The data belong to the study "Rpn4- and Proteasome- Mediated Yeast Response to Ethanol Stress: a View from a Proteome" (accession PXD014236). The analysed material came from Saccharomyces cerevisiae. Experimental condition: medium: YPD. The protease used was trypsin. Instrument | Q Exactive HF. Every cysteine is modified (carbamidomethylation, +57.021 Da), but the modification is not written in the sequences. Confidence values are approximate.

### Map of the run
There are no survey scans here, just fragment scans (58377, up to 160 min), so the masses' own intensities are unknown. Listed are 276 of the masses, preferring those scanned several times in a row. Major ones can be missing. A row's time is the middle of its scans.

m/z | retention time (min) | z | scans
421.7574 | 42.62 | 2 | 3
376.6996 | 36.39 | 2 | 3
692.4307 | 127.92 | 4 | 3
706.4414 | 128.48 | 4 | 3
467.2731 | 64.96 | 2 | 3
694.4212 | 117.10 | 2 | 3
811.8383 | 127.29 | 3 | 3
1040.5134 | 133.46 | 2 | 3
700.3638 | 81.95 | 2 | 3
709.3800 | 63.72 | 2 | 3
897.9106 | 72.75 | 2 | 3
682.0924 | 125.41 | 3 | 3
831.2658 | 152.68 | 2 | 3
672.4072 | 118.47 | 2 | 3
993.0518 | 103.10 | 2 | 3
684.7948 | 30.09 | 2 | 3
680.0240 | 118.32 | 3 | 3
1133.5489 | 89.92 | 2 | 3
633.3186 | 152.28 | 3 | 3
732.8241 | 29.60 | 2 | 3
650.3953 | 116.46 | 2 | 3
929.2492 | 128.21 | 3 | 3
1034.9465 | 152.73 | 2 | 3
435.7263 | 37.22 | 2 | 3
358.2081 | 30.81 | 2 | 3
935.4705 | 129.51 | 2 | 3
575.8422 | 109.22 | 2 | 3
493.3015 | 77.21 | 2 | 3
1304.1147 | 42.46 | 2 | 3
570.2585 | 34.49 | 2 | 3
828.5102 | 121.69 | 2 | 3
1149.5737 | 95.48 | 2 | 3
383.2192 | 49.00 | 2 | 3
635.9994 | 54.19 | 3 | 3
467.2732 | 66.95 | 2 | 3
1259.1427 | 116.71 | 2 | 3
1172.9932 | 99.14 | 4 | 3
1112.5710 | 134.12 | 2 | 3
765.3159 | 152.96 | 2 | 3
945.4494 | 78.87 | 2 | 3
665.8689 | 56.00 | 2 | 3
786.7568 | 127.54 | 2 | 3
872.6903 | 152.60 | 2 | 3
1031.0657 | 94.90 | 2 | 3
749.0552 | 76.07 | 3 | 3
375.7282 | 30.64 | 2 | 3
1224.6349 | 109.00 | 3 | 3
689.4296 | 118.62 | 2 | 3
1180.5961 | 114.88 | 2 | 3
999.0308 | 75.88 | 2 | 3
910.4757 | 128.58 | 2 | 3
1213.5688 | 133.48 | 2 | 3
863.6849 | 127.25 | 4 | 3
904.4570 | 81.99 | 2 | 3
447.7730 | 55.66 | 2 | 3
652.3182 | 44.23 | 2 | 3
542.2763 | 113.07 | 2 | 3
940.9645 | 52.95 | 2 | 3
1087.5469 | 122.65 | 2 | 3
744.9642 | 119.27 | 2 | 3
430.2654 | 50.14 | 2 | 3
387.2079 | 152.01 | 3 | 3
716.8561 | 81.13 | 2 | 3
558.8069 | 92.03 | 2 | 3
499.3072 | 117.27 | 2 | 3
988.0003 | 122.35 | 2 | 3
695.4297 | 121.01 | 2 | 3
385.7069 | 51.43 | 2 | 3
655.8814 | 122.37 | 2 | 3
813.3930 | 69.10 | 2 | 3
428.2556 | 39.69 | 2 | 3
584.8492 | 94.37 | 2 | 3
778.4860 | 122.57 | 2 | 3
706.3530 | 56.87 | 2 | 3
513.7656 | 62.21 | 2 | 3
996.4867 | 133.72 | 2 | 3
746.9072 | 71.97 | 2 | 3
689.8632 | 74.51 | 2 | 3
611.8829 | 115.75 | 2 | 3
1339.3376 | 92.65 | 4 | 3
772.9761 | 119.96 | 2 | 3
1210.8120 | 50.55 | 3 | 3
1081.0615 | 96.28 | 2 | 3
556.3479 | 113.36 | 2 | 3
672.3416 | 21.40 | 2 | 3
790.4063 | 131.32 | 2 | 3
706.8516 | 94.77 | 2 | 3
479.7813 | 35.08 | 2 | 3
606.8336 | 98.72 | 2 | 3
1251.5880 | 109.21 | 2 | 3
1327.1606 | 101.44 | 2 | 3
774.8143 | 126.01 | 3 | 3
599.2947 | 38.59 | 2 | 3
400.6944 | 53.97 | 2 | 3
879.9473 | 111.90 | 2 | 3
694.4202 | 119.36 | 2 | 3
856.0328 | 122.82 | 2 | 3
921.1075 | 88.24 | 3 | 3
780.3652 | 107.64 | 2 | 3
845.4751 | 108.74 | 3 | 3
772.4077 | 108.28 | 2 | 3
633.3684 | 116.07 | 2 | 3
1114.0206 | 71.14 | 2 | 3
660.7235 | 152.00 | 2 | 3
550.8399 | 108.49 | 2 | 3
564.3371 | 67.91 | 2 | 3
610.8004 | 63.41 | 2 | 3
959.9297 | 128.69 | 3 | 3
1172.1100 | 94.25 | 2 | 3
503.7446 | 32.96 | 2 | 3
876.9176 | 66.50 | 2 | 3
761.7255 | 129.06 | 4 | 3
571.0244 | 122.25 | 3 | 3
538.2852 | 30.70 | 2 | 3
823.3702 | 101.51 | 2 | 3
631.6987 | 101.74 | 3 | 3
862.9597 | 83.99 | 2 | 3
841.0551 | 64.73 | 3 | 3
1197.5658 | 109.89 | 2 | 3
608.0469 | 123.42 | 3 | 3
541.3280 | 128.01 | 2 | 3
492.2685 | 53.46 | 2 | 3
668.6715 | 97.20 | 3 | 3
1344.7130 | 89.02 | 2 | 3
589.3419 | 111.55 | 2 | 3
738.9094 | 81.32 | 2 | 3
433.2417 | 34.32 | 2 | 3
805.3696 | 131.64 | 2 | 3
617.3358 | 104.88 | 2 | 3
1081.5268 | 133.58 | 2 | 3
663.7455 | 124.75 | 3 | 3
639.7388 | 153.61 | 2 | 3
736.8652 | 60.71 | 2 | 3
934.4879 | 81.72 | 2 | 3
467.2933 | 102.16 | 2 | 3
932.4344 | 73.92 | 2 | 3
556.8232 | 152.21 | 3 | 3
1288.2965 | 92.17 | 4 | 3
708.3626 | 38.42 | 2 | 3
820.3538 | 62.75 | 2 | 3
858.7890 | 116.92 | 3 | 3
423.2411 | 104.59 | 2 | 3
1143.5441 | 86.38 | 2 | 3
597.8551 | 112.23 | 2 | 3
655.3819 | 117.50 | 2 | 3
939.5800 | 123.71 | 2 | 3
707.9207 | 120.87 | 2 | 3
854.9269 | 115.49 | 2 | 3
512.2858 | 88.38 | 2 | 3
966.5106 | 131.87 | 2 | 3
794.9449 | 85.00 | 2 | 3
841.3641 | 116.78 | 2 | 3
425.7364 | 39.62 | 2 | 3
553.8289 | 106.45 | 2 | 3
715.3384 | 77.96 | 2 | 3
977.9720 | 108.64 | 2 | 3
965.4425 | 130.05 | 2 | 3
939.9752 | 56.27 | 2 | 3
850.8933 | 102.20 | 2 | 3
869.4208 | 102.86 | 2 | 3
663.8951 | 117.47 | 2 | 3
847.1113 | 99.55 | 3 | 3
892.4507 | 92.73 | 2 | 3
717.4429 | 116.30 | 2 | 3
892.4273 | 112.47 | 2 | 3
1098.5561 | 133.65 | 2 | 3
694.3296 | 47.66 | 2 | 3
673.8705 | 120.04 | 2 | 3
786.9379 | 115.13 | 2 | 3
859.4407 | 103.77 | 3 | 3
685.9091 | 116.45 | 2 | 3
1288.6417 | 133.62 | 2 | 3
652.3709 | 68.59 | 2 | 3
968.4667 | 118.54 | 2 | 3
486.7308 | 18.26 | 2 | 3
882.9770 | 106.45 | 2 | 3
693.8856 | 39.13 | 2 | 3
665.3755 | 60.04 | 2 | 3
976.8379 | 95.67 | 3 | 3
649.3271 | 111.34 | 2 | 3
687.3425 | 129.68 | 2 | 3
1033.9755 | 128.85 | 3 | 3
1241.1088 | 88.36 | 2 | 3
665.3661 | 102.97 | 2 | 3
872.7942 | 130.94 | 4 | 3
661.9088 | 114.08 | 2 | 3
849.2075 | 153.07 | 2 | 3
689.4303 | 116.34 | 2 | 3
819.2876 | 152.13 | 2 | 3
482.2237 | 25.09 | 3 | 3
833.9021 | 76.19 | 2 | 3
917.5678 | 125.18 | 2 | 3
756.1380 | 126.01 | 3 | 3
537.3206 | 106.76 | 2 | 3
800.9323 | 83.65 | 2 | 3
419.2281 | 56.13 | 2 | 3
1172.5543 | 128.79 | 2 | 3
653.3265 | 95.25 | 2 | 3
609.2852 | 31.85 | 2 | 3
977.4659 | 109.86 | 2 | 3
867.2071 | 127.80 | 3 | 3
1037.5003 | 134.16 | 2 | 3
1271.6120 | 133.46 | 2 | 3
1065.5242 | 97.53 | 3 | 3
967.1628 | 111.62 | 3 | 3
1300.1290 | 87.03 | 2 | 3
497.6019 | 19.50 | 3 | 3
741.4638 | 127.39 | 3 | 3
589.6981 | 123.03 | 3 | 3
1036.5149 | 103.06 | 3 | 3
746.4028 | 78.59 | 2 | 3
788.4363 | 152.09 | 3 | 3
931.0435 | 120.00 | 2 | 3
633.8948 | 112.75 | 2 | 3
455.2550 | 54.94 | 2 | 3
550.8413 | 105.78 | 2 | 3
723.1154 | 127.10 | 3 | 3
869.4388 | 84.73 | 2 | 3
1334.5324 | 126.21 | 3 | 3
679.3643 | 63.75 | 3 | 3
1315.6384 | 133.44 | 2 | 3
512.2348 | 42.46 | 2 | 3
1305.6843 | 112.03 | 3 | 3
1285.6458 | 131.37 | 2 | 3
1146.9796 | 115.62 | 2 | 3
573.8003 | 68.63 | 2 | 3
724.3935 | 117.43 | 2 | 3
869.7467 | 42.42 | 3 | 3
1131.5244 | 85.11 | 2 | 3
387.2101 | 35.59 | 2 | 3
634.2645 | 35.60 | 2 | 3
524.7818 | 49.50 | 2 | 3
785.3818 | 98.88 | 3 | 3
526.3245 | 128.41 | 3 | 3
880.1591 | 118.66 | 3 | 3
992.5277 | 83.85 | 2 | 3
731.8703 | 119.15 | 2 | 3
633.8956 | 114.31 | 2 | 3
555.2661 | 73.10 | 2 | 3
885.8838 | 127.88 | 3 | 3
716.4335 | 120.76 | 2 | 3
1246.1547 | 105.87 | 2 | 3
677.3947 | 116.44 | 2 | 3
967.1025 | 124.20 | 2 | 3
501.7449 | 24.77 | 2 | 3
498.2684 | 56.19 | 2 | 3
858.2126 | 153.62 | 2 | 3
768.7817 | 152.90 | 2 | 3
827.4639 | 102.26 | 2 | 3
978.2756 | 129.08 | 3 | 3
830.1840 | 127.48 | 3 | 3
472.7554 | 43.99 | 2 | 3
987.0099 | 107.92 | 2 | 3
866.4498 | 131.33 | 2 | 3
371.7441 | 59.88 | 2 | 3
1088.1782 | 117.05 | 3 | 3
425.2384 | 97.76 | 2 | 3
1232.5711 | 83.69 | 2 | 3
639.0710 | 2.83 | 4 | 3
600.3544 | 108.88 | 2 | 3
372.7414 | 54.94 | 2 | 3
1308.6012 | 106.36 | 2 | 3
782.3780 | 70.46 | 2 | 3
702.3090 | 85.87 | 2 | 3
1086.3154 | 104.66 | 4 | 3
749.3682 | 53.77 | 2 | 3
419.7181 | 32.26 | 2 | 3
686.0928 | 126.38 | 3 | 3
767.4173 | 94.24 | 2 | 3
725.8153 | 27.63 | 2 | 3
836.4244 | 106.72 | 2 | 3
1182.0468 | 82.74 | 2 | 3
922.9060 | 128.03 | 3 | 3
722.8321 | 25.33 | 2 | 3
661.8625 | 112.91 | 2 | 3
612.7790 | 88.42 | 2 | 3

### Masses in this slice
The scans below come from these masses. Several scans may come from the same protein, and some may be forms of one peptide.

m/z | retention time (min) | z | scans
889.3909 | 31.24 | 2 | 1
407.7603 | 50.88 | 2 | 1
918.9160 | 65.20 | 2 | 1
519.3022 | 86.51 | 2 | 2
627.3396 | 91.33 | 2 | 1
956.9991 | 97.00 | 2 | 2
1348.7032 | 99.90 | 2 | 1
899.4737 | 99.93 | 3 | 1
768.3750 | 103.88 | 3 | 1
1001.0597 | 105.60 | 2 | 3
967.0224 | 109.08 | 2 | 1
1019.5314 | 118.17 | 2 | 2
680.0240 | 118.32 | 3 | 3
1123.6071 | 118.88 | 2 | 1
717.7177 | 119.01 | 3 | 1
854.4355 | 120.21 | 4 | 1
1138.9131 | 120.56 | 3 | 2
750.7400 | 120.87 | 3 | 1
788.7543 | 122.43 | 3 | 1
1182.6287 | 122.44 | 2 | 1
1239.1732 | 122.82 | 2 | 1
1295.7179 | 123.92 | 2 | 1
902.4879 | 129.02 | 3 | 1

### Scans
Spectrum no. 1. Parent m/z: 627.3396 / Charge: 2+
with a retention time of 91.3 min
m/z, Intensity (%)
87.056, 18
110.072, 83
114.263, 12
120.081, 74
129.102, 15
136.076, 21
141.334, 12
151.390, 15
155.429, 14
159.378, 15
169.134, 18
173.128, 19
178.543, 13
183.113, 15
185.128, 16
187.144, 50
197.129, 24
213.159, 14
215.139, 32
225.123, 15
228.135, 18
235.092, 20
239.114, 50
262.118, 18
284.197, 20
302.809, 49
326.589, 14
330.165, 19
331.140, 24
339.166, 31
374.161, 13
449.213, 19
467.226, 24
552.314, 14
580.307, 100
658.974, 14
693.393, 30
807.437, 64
Peak assignments: 580.31 is b(5), 110.07 is immonium H, 807.44 is b(7), 239.11 is b(2), 187.14 is int(TL-CO), 215.14 is int(TL), 693.39 is b(6), 197.13 is int(TL-H2O), 467.23 is b(4), 235.09 is y(2), 449.21 is b(4)-H2O, 330.17 is y(3)-H2O, 228.14 is int(IN), 87.06 is immonium N, 213.16 is int(VL), 552.31 is b(10)-NH3++
Ranking:
#1 HTLDIINVLTD: 99%
From: Small ribosomal subunit protein uS7 (RPS5, P26783)

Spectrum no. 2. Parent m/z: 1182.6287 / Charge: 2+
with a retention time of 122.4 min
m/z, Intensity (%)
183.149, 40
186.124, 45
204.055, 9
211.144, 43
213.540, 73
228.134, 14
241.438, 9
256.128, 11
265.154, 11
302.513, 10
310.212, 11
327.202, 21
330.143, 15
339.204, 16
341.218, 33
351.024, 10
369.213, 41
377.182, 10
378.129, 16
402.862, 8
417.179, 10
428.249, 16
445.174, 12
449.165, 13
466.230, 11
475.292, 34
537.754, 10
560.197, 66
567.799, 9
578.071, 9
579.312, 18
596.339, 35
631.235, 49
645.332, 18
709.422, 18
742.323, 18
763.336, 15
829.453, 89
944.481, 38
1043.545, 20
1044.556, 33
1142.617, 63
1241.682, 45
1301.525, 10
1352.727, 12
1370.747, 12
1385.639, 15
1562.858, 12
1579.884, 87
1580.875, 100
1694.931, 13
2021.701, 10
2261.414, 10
Peak assignments: 1580.88 is y(15) 13C, 829.45 is y(8), 1579.88 is y(15), 1142.62 is y(11), 186.12 is a(2), 1241.68 is y(12), 944.48 is y(9), 341.22 is int(IQV), 327.20 is b(3), 1043.55 is y(10), 645.33 is y(6), 339.20 is int(PIQ), 428.25 is b(4), 1352.73 is y(13)-NH3, 1562.86 is y(15)-NH3, 256.13 is int(TGP)
Ranking:
#1 NVLTDQNPIQVVVDAITNTGPR: 90%
From: Small ribosomal subunit protein uS7 (RPS5, P26783)

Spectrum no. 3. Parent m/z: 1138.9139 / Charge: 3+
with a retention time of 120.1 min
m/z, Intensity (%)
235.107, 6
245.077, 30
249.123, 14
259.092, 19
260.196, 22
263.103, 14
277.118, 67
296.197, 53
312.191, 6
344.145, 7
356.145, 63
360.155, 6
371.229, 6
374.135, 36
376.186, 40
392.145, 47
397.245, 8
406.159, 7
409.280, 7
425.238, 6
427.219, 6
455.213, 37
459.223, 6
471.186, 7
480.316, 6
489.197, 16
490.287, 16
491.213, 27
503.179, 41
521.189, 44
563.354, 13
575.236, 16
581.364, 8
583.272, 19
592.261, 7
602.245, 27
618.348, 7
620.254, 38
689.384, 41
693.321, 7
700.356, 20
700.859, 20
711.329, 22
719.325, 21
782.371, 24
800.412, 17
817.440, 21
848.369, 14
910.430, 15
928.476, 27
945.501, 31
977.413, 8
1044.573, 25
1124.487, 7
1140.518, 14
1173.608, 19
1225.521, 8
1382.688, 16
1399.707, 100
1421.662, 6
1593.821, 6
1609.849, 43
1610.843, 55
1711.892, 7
Peak assignments: 1399.71 is y(12), 277.12 is int(FE), 356.15 is int(PEE), 1610.84 is y(14) 13C, 296.20 is int(PVV), 392.15 is b(3), 521.19 is b(4), 1609.85 is y(14), 689.38 is y(6), 503.18 is b(4)-H2O, 376.19 is int(FEV), 620.25 is b(5), 455.21 is int(PEEV), 374.14 is b(3)-H2O, 945.50 is y(8), 245.08 is b(2), 491.21 is int(DFEV), 928.48 is y(8)-NH3, 602.25 is b(5)-H2O, 1044.57 is y(9), 711.33 is int(PEEVQQ), 260.20 is y(2), 719.33 is b(6), 817.44 is y(7), 700.86 is y(12)++ 13C, 700.36 is y(12)++, 583.27 is int(PEEVQ), 259.09 is int(EE), 1173.61 is y(10), 800.41 is y(7)-NH3, 490.29 is y(4), 1382.69 is y(12)-NH3, 249.12 is int(FT), 848.37 is b(7), 263.10 is int(DF), 977.41 is b(8), 1225.52 is b(10), 397.25 is int(TPVV), 581.36 is int(PVVLAT), 592.26 is a(5), 618.35 is y(5), 1124.49 is b(9), 406.16 is int(EEF), 409.28 is int(PVVL), 371.23 is y(3)-H2O, 312.19 is int(TPI), 235.11 is int(DF-CO), 480.32 is int(PVVLA), 1421.66 is b(12)
Ranking:
#1 EDFEVVEEFTPVVLATPIPEEVQQAQTEIK: 99%
From: Small ribosomal subunit protein uS7 (RPS5, P26783)

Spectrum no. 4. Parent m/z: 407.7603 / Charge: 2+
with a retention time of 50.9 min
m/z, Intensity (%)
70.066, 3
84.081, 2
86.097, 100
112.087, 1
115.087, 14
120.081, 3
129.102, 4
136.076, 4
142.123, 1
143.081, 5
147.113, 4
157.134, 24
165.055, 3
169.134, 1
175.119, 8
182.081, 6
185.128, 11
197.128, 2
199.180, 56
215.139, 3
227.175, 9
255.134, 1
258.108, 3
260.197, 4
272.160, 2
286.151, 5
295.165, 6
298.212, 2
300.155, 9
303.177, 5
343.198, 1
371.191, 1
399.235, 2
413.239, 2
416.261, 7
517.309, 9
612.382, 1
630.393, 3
Peak assignments: 86.10 is immonium L/I, 199.18 is int(LL-CO), 157.13 is a(2), 185.13 is b(2), 517.31 is y(5), 227.18 is int(LL), 175.12 is y(1), 416.26 is y(4), 286.15 is y(3)-NH3, 303.18 is y(3), 215.14 is int(LT), 630.39 is y(6), 197.13 is int(LT-H2O), 272.16 is int(TIG), 399.24 is y(4)-NH3, 298.21 is b(3), 343.20 is int(TIGA), 612.38 is y(6)-H2O, 112.09 is immonium R-NH3
Ranking:
#1 ALLTIGAR: 99%
From: Small ribosomal subunit protein uS7 (RPS5, P26783)

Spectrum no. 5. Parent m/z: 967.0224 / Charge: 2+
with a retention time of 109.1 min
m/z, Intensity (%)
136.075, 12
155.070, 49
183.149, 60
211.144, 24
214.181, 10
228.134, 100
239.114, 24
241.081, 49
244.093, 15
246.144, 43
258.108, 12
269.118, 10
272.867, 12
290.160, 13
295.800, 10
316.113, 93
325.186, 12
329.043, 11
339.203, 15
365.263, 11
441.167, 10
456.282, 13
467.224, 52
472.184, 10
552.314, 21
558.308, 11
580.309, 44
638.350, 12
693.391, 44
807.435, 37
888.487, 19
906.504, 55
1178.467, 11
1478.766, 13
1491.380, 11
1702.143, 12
Compared with scan 1, this peptide measures about 679.37 Da heavier. Recurring here: scan 1's b(2), b(4), b(5), b(6) and b(7).
Peak assignments: 228.13 is y(2)-H2O, 906.50 is b(8), 467.22 is b(4), 693.39 is b(6), 580.31 is b(5), 246.14 is y(2), 807.44 is b(7), 239.11 is b(2), 552.31 is b(10)-NH3++, 888.49 is b(8)-H2O, 339.20 is int(PIQ), 456.28 is y(4), 325.19 is int(NPI)
Ranking:
#1 HTLDIINVLTDQNPIQV: 99%
From: Small ribosomal subunit protein uS7 (RPS5, P26783)

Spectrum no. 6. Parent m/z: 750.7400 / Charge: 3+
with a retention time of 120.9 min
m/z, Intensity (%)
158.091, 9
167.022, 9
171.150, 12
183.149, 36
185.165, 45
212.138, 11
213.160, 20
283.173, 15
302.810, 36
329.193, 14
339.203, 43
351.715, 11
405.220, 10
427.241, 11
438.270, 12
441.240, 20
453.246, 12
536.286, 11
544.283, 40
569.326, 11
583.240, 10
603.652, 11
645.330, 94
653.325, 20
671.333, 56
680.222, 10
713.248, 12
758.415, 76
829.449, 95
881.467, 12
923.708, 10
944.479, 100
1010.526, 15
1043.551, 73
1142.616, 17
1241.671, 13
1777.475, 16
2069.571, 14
Against scan 2, the neutral mass is about 114.04 Da lighter. The peaks in common include that scan's y(6), y(8), y(9), y(10) and y(11). Moved by the same mass: that scan's b(3) to 213.16 (b(2) here).
Peak assignments: 944.48 is y(9), 829.45 is y(8), 645.33 is y(6), 758.42 is y(7), 1043.55 is y(10), 671.33 is b(6), 185.17 is a(2), 339.20 is int(PIQ), 544.28 is y(5), 213.16 is b(2), 653.33 is b(6)-H2O, 1142.62 is y(11), 1010.53 is y(19)-H2O++, 329.19 is y(3), 453.25 is int(QNPI), 881.47 is b(8), 438.27 is int(PIQV), 158.09 is y(1)-NH3
Ranking:
#1 VLTDQNPIQVVVDAITNTGPR: 99%
From: Small ribosomal subunit protein uS7 (RPS5, P26783)

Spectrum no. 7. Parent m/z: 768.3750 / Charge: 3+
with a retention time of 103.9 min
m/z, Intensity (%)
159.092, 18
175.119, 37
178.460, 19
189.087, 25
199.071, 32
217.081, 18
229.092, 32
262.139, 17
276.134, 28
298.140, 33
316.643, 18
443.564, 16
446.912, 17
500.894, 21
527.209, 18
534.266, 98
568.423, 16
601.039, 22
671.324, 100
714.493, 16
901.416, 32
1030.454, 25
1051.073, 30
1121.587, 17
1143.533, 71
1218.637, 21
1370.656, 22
Peak assignments: 671.32 is y(5), 534.27 is y(4), 1143.53 is y(9), 175.12 is y(1), 298.14 is b(3)-H2O, 199.07 is b(2)-H2O, 901.42 is y(7), 229.09 is int(NN), 276.13 is int(FQ), 189.09 is a(2), 1030.45 is y(8), 1370.66 is y(11), 217.08 is b(2), 527.21 is b(5)-NH3
Ranking:
#1 DTVNNIFQNLLETEHPFDR via the M+1 peak: 90%
From: Presequence protease, mitochondrial (CYM1, P32898)

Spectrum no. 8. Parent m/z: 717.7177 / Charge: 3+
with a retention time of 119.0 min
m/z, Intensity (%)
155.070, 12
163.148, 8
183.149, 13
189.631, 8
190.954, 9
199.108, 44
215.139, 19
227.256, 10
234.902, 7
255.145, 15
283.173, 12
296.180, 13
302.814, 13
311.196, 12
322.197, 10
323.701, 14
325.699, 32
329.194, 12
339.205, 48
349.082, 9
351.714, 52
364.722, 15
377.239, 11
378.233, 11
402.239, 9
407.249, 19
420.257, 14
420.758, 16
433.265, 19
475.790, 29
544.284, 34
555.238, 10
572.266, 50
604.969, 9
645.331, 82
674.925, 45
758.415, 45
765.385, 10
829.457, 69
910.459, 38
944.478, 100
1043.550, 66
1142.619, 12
Relative to scan 6, this peptide measures about 99.07 Da lighter. The peaks in common include that scan's y(3), y(5), y(6), y(7), y(8), y(9), y(10) and y(11). Shifted by that mass: scan 6's b(6) to 572.27 (b(5) here).
Peak assignments: 944.48 is y(9), 645.33 is y(6), 829.46 is y(8), 1043.55 is y(10), 572.27 is b(5), 339.21 is int(PIQ), 758.42 is y(7), 910.46 is b(8), 544.28 is y(5), 215.14 is b(2), 255.15 is y(2)-NH3, 329.19 is y(3), 1142.62 is y(11), 765.39 is b(7)-NH3, 555.24 is b(5)-NH3
Ranking:
#1 LTDQNPIQVVVDAITNTGPR: 99%
From: Small ribosomal subunit protein uS7 (RPS5, P26783)

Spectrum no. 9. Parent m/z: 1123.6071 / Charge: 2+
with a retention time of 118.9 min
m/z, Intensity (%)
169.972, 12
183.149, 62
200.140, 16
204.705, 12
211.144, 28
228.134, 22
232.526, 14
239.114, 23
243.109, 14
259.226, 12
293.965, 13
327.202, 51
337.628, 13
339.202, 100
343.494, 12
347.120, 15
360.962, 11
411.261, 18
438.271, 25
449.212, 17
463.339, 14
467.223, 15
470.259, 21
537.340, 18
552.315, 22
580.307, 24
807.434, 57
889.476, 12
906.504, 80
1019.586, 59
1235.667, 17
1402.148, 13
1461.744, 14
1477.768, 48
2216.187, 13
Against scan 5, this peptide measures about 313.17 Da heavier. Recurring here: that scan's b(2), b(4), b(5), b(7) and b(8).
Peak assignments: 339.20 is int(PIQ), 906.50 is b(8), 183.15 is int(PI-CO), 1019.59 is b(9), 807.43 is b(7), 327.20 is int(INV), 1477.77 is b(13), 211.14 is int(PI), 438.27 is int(PIQV), 580.31 is b(5), 239.11 is b(2), 552.32 is a(5), 228.13 is int(IN), 537.34 is int(PIQVV), 449.21 is b(4)-H2O, 1235.67 is b(11), 200.14 is int(IN-CO), 467.22 is b(4), 243.11 is int(QN), 889.48 is b(8)-NH3
Ranking:
#1 HTLDIINVLTDQNPIQVVVD: 90%
From: Small ribosomal subunit protein uS7 (RPS5, P26783)

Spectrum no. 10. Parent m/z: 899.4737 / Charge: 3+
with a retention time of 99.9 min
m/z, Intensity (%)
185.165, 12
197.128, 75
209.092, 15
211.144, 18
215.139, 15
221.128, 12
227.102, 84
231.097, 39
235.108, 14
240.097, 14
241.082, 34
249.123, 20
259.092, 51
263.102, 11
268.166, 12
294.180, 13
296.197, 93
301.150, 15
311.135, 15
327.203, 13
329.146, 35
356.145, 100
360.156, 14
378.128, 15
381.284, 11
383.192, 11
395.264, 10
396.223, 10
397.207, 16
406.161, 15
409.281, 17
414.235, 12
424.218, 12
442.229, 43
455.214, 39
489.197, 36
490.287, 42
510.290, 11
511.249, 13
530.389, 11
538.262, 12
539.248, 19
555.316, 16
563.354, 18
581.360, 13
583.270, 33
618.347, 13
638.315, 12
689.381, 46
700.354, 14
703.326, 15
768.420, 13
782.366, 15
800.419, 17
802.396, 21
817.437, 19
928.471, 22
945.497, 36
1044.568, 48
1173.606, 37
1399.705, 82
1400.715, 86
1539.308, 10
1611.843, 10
Against scan 3, this peptide measures about 718.32 Da lighter. The peaks in common include that scan's y(5), y(6), y(7), y(8), y(9), y(10), y(12) and y(12)++. Moved by the same mass: that scan's b(8) to 259.09 (b(2) here), b(9) to 406.16 (b(3) here), b(12) to 703.33 (b(6) here).
Peak assignments: 356.15 is int(PEE), 296.20 is int(PVV), 1400.72 is y(12) 13C, 1399.71 is y(12), 259.09 is b(2), 1044.57 is y(9), 689.38 is y(6), 490.29 is y(4), 231.10 is a(2), 455.21 is int(PEEV), 1173.61 is y(10), 945.50 is y(8), 489.20 is b(4)-H2O, 241.08 is b(2)-H2O, 583.27 is int(PEEVQ), 928.47 is y(8)-NH3, 802.40 is b(7), 817.44 is y(7), 800.42 is y(7)-NH3, 409.28 is int(PVVL), 406.16 is b(3), 301.15 is int(AQT), 703.33 is b(6), 700.35 is y(12)++, 581.36 is int(PVVLAT), 618.35 is y(5)
Ranking:
#1 EEFTPVVLATPIPEEVQQAQTEIK: 99%
From: Small ribosomal subunit protein uS7 (RPS5, P26783)

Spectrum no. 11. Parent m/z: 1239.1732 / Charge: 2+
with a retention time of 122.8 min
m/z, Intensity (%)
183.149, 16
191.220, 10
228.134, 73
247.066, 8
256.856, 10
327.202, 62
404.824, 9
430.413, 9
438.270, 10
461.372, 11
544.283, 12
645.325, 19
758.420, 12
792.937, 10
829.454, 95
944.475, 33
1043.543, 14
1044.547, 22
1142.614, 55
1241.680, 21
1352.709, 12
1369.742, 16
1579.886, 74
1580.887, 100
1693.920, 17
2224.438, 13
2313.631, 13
Against scan 2, the neutral mass is about 113.09 Da heavier. Recurring here: scan 2's y(6), y(8), y(9), y(10), y(11), y(12) and y(15).
Peak assignments: 1580.89 is y(15) 13C, 829.45 is y(8), 1579.89 is y(15), 228.13 is b(2), 327.20 is b(3), 1142.61 is y(11), 944.48 is y(9), 1241.68 is y(12), 645.33 is y(6), 1693.92 is y(16), 1369.74 is y(13), 1043.54 is y(10), 758.42 is y(7), 1352.71 is y(13)-NH3, 544.28 is y(5), 438.27 is int(PIQV)
Ranking:
#1 INVLTDQNPIQVVVDAITNTGPR: 99%
From: Small ribosomal subunit protein uS7 (RPS5, P26783)

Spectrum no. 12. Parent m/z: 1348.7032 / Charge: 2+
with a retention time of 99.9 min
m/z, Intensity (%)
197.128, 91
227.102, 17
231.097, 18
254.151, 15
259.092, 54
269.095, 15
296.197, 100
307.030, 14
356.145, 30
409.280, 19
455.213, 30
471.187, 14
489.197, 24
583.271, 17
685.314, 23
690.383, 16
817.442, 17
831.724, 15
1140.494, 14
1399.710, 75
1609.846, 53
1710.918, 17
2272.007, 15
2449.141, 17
The same neutral mass as scan 10, at another charge and at about the same time. The peaks in common include that scan's b(2), y(7) and y(12).
Peak assignments: 296.20 is int(PVV), 1399.71 is y(12), 259.09 is b(2), 1609.85 is y(14), 356.15 is int(PEE), 455.21 is int(PEEV), 489.20 is b(4)-H2O, 685.31 is b(6)-H2O, 409.28 is int(PVVL), 231.10 is a(2), 817.44 is y(7), 583.27 is int(PEEVQ)
Ranking:
#1 EEFTPVVLATPIPEEVQQAQTEIK: 60%
From: Small ribosomal subunit protein uS7 (RPS5, P26783), if the peptide is right

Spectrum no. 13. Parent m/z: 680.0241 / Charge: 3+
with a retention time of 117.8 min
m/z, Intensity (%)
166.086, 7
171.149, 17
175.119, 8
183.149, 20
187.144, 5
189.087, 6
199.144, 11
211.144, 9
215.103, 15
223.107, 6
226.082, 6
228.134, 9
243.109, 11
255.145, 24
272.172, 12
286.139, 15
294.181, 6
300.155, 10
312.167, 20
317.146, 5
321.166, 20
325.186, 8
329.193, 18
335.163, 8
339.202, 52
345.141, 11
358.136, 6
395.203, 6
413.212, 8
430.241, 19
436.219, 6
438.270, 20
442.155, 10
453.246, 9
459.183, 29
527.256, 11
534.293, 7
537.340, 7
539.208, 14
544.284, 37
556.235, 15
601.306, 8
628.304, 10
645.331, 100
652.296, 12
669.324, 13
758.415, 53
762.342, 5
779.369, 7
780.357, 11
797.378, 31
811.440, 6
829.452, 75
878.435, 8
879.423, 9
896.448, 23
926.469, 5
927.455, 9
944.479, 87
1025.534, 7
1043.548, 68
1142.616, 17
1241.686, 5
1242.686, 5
Relative to scan 8, this peptide measures about 113.08 Da lighter. The peaks in common include scan 8's y(3), y(5), y(6), y(7), y(8), y(9), y(10) and y(11). Moved by the same mass: that scan's b(5) to 459.18 (b(4) here), b(8) to 797.38 (b(7) here).
Peak assignments: 645.33 is y(6), 944.48 is y(9), 829.45 is y(8), 1043.55 is y(10), 758.42 is y(7), 339.20 is int(PIQ), 544.28 is y(5), 797.38 is b(7), 459.18 is b(4), 255.15 is y(2)-NH3, 896.45 is b(8), 183.15 is int(PI-CO), 312.17 is y(3)-NH3, 438.27 is int(PIQV), 430.24 is y(4), 329.19 is y(3), 1142.62 is y(11), 171.15 is int(VV-CO), 215.10 is int(VD), 556.24 is b(5), 286.14 is int(VDA), 539.21 is b(5)-NH3, 669.32 is b(6), 272.17 is y(2), 652.30 is b(6)-NH3, 243.11 is int(QN), 527.26 is y(5)-NH3, 345.14 is b(3), 780.36 is b(7)-NH3, 199.14 is int(VV), 628.30 is y(6)-NH3, 300.16 is int(DAI), 442.16 is b(4)-NH3, 879.42 is b(8)-NH3, 453.25 is int(QNPI), 211.14 is int(PI), 228.13 is int(QV), 927.46 is y(9)-NH3, 175.12 is y(1), 878.44 is b(8)-H2O, 413.21 is y(4)-NH3, 325.19 is int(NPI), 537.34 is int(PIQVV), 1025.53 is y(10)-H2O, 779.37 is b(7)-H2O, 189.09 is a(2), 811.44 is y(8)-H2O, 358.14 is int(DQN), 926.47 is y(9)-H2O, 1242.69 is y(12) 13C, 317.15 is a(3), 1241.69 is y(12)
Ranking:
#1 TDQNPIQVVVDAITNTGPR: 99%
From: Small ribosomal subunit protein uS7 (RPS5, P26783)

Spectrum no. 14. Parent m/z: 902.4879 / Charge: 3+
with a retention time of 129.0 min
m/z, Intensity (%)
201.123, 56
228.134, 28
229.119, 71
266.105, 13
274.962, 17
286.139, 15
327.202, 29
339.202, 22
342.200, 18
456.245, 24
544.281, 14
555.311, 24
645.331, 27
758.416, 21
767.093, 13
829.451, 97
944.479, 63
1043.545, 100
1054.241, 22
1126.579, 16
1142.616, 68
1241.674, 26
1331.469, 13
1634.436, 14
Compared with scan 11, the neutral mass is about 228.11 Da heavier. Shared peaks include that scan's y(5), y(6), y(7), y(8), y(9), y(10), y(11) and y(12). Shifted by that mass: scan 11's b(2) to 456.25 (b(4) here), b(3) to 555.31 (b(5) here).
Peak assignments: 1043.55 is y(10), 829.45 is y(8), 229.12 is b(2), 1142.62 is y(11), 944.48 is y(9), 201.12 is a(2), 327.20 is int(INV), 228.13 is int(IN), 645.33 is y(6), 1241.67 is y(12), 456.25 is b(4), 555.31 is b(5), 339.20 is int(PIQ), 758.42 is y(7), 342.20 is b(3), 1126.58 is b(10), 286.14 is int(VDA), 544.28 is y(5)
Ranking:
#1 DIINVLTDQNPIQVVVDAITNTGPR: 99%
From: Small ribosomal subunit protein uS7 (RPS5, P26783)

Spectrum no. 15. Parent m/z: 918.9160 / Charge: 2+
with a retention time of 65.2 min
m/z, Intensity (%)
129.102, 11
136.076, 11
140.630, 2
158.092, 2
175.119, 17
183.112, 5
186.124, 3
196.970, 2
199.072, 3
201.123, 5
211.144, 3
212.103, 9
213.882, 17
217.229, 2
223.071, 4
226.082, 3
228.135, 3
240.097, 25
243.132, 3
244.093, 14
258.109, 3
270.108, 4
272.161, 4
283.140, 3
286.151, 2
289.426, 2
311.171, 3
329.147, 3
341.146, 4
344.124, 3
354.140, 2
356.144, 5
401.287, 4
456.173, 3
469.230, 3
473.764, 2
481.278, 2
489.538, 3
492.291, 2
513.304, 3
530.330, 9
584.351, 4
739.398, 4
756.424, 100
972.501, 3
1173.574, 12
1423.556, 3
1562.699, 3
Peak assignments: 756.42 is y(6), 240.10 is b(2)-H2O, 175.12 is y(1), 244.09 is int(EN), 1173.57 is y(10), 136.08 is immonium Y, 530.33 is y(4), 356.14 is int(PEE), 401.29 is y(3), 739.40 is y(6)-NH3, 226.08 is int(EN-H2O), 469.23 is int(PEEL), 1562.70 is y(13)-NH3, 258.11 is b(2), 243.13 is int(EL), 972.50 is y(8), 513.30 is y(4)-NH3, 158.09 is y(1)-NH3
Ranking:
#1 EQENYSNTDPEELLR: 99%
From: VPS4-associated protein 1 (VFA1, P40080)

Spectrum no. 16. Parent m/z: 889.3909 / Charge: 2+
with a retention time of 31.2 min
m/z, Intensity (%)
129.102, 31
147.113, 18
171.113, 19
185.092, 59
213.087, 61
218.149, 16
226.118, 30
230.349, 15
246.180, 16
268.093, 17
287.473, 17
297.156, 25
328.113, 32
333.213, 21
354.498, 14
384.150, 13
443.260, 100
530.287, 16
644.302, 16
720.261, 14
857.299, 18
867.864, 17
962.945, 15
Peak assignments: 443.26 is y(4), 213.09 is b(2), 185.09 is a(2), 328.11 is b(3), 129.10 is y(1)-H2O, 226.12 is int(PQ), 297.16 is int(PQA), 147.11 is y(1), 218.15 is y(2), 530.29 is y(5)
Ranking:
#1 DPDPTTTDSTDTSPQAK via the M+1 peak: 90%
From: VPS4-associated protein 1 (VFA1, P40080)

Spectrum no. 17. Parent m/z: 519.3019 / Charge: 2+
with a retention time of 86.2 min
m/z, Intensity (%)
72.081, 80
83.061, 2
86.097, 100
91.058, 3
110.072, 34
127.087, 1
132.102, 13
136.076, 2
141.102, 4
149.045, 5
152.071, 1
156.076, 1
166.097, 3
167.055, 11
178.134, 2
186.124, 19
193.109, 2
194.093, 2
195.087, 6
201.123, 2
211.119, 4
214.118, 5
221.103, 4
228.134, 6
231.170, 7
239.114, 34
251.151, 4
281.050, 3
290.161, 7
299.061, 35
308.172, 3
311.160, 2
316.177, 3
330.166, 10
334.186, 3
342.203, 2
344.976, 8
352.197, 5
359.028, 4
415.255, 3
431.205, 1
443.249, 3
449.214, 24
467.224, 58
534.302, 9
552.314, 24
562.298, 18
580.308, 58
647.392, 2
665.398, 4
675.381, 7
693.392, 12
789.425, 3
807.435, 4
Against scan 1, this peptide measures about 216.08 Da lighter. Recurring here: scan 1's b(2), b(4), b(5), b(6) and b(7).
Peak assignments: 86.10 is immonium L/I, 72.08 is immonium V, 580.31 is b(5), 467.22 is b(4), 239.11 is b(2), 110.07 is immonium H, 449.21 is b(4)-H2O, 552.31 is a(5), 186.12 is int(NV-CO), 562.30 is b(5)-H2O, 132.10 is y(1), 693.39 is b(6), 330.17 is int(TLD), 231.17 is y(2), 675.38 is b(6)-H2O, 228.13 is int(IN), 214.12 is int(NV), 352.20 is b(3), 807.44 is b(7), 211.12 is a(2), 665.40 is a(6), 221.10 is b(2)-H2O, 443.25 is int(TLDI), 334.19 is b(3)-H2O, 789.43 is b(7)-H2O, 342.20 is int(LDI)
Ranking:
#1 HTLDIINVL: 99%
From: Small ribosomal subunit protein uS7 (RPS5, P26783)

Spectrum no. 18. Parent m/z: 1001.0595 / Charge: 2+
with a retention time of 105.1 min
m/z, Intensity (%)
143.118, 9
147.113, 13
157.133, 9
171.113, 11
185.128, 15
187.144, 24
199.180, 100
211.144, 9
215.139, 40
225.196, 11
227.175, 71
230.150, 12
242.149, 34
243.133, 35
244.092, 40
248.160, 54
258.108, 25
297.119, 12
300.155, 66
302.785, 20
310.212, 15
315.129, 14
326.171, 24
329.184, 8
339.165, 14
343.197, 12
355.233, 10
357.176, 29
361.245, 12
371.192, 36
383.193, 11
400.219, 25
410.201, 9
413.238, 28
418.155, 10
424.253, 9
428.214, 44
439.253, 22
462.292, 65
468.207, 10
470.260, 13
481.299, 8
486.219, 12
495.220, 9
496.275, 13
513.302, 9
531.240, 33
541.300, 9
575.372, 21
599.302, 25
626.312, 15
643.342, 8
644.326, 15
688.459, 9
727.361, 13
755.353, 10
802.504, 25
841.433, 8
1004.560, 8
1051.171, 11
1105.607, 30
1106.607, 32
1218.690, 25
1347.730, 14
Peak assignments: 300.16 is b(3), 248.16 is y(2), 428.21 is b(4), 400.22 is a(4), 147.11 is y(1), 361.25 is y(3), 230.15 is y(2)-H2O, 171.11 is b(2), 143.12 is a(2), 541.30 is b(5), 410.20 is b(4)-H2O, 513.30 is a(5)
Ranking:
#1 GIEQLESAIEKITEVITK: 90%
From: Eukaryotic translation initiation factor 2 subunit alpha (SUI2, P20459)

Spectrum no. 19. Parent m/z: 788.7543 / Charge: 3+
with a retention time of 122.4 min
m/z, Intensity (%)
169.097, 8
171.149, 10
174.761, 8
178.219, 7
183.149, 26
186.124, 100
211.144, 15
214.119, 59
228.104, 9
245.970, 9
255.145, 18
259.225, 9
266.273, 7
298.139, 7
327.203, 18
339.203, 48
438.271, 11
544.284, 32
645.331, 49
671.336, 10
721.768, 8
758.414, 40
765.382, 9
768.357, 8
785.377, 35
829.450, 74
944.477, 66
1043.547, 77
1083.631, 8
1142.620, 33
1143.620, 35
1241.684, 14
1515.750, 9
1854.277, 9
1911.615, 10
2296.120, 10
The same neutral mass as scan 2, at another charge and at about the same time. Shared peaks include scan 2's b(3), y(6), y(8), y(9), y(10), y(11) and y(12).
Peak assignments: 186.12 is a(2), 1043.55 is y(10), 829.45 is y(8), 944.48 is y(9), 214.12 is b(2), 645.33 is y(6), 339.20 is int(PIQ), 758.41 is y(7), 785.38 is b(7), 1143.62 is y(11) 13C, 1142.62 is y(11), 544.28 is y(5), 183.15 is int(PI-CO), 327.20 is b(3), 255.15 is y(2)-NH3, 211.14 is int(PI), 1241.68 is y(12), 438.27 is int(PIQV), 671.34 is b(6), 768.36 is b(7)-NH3
Ranking:
#1 NVLTDQNPIQVVVDAITNTGPR: 99%
From: Small ribosomal subunit protein uS7 (RPS5, P26783)

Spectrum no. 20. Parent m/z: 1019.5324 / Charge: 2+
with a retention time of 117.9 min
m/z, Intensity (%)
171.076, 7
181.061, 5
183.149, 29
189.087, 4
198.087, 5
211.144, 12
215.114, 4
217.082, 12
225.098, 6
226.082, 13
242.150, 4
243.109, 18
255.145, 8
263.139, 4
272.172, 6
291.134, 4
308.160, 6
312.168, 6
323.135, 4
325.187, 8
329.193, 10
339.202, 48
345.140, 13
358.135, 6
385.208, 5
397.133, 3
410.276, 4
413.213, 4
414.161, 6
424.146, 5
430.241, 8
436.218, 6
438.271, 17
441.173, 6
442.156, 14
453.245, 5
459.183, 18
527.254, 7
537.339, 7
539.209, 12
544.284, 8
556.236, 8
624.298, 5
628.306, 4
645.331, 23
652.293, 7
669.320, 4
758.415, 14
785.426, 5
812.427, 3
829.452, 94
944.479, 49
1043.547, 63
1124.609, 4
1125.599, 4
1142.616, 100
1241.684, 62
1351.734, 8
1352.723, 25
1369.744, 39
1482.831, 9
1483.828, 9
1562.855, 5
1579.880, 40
Same neutral mass as scan 13, at another charge and at about the same time. Shared peaks include scan 13's y(5), y(6), y(7), y(8), y(9), y(10), y(11) and y(12).
Peak assignments: 1142.62 is y(11), 829.45 is y(8), 1043.55 is y(10), 1241.68 is y(12), 944.48 is y(9), 339.20 is int(PIQ), 1579.88 is y(15), 1369.74 is y(13), 183.15 is int(PI-CO), 1352.72 is y(13)-NH3, 645.33 is y(6), 459.18 is b(4), 243.11 is int(QN), 438.27 is int(PIQV), 442.16 is b(4)-NH3, 758.42 is y(7), 345.14 is b(3), 539.21 is b(5)-NH3, 211.14 is int(PI), 217.08 is b(2), 329.19 is y(3), 1483.83 is y(14) 13C, 1482.83 is y(14), 430.24 is y(4), 1351.73 is y(13)-H2O, 556.24 is b(5), 325.19 is int(NPI), 544.28 is y(5), 255.15 is y(2)-NH3, 652.29 is b(6)-NH3, 527.25 is y(5)-NH3, 537.34 is int(PIQVV), 312.17 is y(3)-NH3, 441.17 is b(4)-H2O, 358.14 is int(DQN), 272.17 is y(2), 1562.86 is y(15)-NH3, 453.25 is int(QNPI), 385.21 is int(VVDA), 189.09 is a(2), 242.15 is int(IQ), 215.11 is int(QN-CO), 669.32 is b(6), 1125.60 is y(11)-NH3, 628.31 is y(6)-NH3, 413.21 is y(4)-NH3, 1124.61 is y(11)-H2O, 812.43 is y(8)-NH3
Ranking:
#1 TDQNPIQVVVDAITNTGPR: 99%
From: Small ribosomal subunit protein uS7 (RPS5, P26783)

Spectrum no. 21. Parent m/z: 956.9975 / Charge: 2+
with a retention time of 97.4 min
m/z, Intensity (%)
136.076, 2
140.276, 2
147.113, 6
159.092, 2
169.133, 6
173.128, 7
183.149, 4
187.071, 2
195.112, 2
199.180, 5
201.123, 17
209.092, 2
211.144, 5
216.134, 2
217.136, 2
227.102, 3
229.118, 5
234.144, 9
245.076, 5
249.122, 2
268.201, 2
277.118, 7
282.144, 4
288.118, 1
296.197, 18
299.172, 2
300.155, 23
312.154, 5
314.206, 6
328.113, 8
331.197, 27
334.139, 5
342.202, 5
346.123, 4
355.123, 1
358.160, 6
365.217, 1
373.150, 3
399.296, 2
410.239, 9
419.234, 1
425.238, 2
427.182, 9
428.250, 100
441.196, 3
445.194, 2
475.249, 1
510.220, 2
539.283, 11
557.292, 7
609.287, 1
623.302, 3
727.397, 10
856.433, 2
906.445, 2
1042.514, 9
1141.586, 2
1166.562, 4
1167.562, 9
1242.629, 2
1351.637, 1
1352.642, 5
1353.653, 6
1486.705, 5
Peak assignments: 428.25 is y(4), 331.20 is y(3), 300.16 is int(EGI), 296.20 is b(3)-H2O, 201.12 is b(2), 539.28 is y(5)-H2O, 727.40 is y(7), 410.24 is y(4)-H2O, 234.14 is y(2), 1042.51 is y(9), 328.11 is int(DET-H2O), 173.13 is a(2), 557.29 is y(5), 358.16 is int(IDE), 147.11 is y(1), 314.21 is b(3), 229.12 is int(ID), 342.20 is int(IID), 245.08 is int(DE), 1486.71 is y(13), 282.14 is int(PPS), 346.12 is int(DET), 373.15 is int(WEG), 227.10 is int(EP), 856.43 is y(8), 1242.63 is y(11), 195.11 is int(PP), 1141.59 is y(10), 159.09 is immonium W, 209.09 is int(EP-H2O), 445.19 is int(DETV), 187.07 is int(EG), 216.13 is y(2)-H2O
Ranking:
#1 LSIIDETVWEGIEPPSK: 99%
From: Eukaryotic translation initiation factor 2 subunit alpha (SUI2, P20459)

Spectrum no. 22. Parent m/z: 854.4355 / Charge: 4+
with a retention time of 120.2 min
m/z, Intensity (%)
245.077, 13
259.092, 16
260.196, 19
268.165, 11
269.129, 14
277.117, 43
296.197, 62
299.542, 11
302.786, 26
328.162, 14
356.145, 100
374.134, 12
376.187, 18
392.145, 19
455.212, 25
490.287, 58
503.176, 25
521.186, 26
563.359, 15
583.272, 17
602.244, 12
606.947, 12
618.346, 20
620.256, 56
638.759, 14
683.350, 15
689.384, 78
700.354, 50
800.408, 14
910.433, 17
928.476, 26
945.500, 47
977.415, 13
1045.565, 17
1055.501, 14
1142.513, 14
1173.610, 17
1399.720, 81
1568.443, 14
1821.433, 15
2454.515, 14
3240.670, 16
The same neutral mass as scan 3, in a different charge state and at about the same time. Recurring here: that scan's b(8), y(2), y(4), y(5), y(6), y(8), y(10) and y(12)++.
Peak assignments: 356.15 is int(PEE), 689.38 is y(6), 296.20 is int(PVV), 490.29 is y(4), 620.26 is b(5), 700.35 is y(12)++, 945.50 is y(8), 277.12 is int(FE), 928.48 is y(8)-NH3, 521.19 is b(4), 455.21 is int(PEEV), 503.18 is b(4)-H2O, 618.35 is y(5), 260.20 is y(2), 392.15 is b(3), 376.19 is int(FEV), 583.27 is int(PEEVQ), 1173.61 is y(10), 259.09 is int(EE), 328.16 is int(QQA), 800.41 is y(7)-NH3, 245.08 is b(2), 977.42 is b(8), 374.13 is b(3)-H2O, 602.24 is b(5)-H2O
Ranking:
#1 EDFEVVEEFTPVVLATPIPEEVQQAQTEIK: 90%
From: Small ribosomal subunit protein uS7 (RPS5, P26783)

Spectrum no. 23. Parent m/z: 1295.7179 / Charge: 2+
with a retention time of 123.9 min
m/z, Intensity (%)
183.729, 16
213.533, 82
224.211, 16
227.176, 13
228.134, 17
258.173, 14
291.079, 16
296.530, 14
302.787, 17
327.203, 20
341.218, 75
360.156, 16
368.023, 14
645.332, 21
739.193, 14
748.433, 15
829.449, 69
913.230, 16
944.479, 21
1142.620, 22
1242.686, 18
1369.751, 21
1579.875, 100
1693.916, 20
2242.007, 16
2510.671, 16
Compared with scan 11, this peptide measures about 113.09 Da heavier. Shared peaks include scan 11's y(6), y(8), y(9), y(11), y(13), y(15) and y(16). Shifted by that mass: scan 11's b(2) to 341.22 (b(3) here).
Peak assignments: 1579.88 is y(15), 341.22 is b(3), 829.45 is y(8), 1142.62 is y(11), 944.48 is y(9), 645.33 is y(6), 1369.75 is y(13), 1693.92 is y(16), 327.20 is int(INV), 228.13 is int(IN), 227.18 is b(2)
Ranking:
#1 IINVLTDQNPIQVVVDAITNTGPR: 90%
From: Small ribosomal subunit protein uS7 (RPS5, P26783)

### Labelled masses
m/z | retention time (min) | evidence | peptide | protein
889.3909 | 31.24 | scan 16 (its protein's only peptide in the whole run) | DPDPTTTDSTDTSPQAK via the M+1 peak | VFA1 (rests on one peptide)
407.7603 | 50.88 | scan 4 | ALLTIGAR | RPS5
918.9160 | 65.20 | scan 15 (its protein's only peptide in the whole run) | EQENYSNTDPEELLR | VFA1 (rests on one peptide)
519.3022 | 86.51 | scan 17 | HTLDIINVL | RPS5
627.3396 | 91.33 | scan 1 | HTLDIINVLTD | RPS5
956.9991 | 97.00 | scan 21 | LSIIDETVWEGIEPPSK | SUI2
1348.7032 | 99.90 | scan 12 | EEFTPVVLATPIPEEVQQAQTEIK (uncertain) | RPS5, if the peptide is right
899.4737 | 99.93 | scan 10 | EEFTPVVLATPIPEEVQQAQTEIK | RPS5
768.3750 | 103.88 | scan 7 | DTVNNIFQNLLETEHPFDR via the M+1 peak | CYM1
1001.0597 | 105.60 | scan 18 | GIEQLESAIEKITEVITK | SUI2
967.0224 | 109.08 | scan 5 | HTLDIINVLTDQNPIQV | RPS5
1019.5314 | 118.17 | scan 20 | TDQNPIQVVVDAITNTGPR | RPS5
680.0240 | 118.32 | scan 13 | TDQNPIQVVVDAITNTGPR | RPS5
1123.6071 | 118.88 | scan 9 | HTLDIINVLTDQNPIQVVVD | RPS5
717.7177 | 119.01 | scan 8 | LTDQNPIQVVVDAITNTGPR | RPS5
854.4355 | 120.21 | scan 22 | EDFEVVEEFTPVVLATPIPEEVQQAQTEIK | RPS5
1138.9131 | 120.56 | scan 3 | EDFEVVEEFTPVVLATPIPEEVQQAQTEIK | RPS5
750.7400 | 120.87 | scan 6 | VLTDQNPIQVVVDAITNTGPR | RPS5
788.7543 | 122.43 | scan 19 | NVLTDQNPIQVVVDAITNTGPR | RPS5
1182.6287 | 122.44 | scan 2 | NVLTDQNPIQVVVDAITNTGPR | RPS5
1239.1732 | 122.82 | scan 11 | INVLTDQNPIQVVVDAITNTGPR | RPS5
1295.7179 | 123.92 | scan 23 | IINVLTDQNPIQVVVDAITNTGPR | RPS5
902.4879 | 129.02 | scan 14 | DIINVLTDQNPIQVVVDAITNTGPR | RPS5

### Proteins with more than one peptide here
- Scans 1, 2, 3, 4, 5, 6, 8, 9, 10, 11, 13, 14, 17, 19, 20, 22 and 23: 14 peptides of Small ribosomal subunit protein uS7 (RPS5, P26783). These scans cover residues 12-41, 116-143 and 173-180 of its 225 residues. Scan 12 may belong here too.
- Scans 15 and 16: 2 peptides of VPS4-associated protein 1 (VFA1, P40080). These scans cover residues 107-123 and 180-194 of its 203 residues.
- Scans 18 and 21: 2 peptides of Eukaryotic translation initiation factor 2 subunit alpha (SUI2, P20459). These scans cover residues 147-163 and 240-257 of its 304 residues.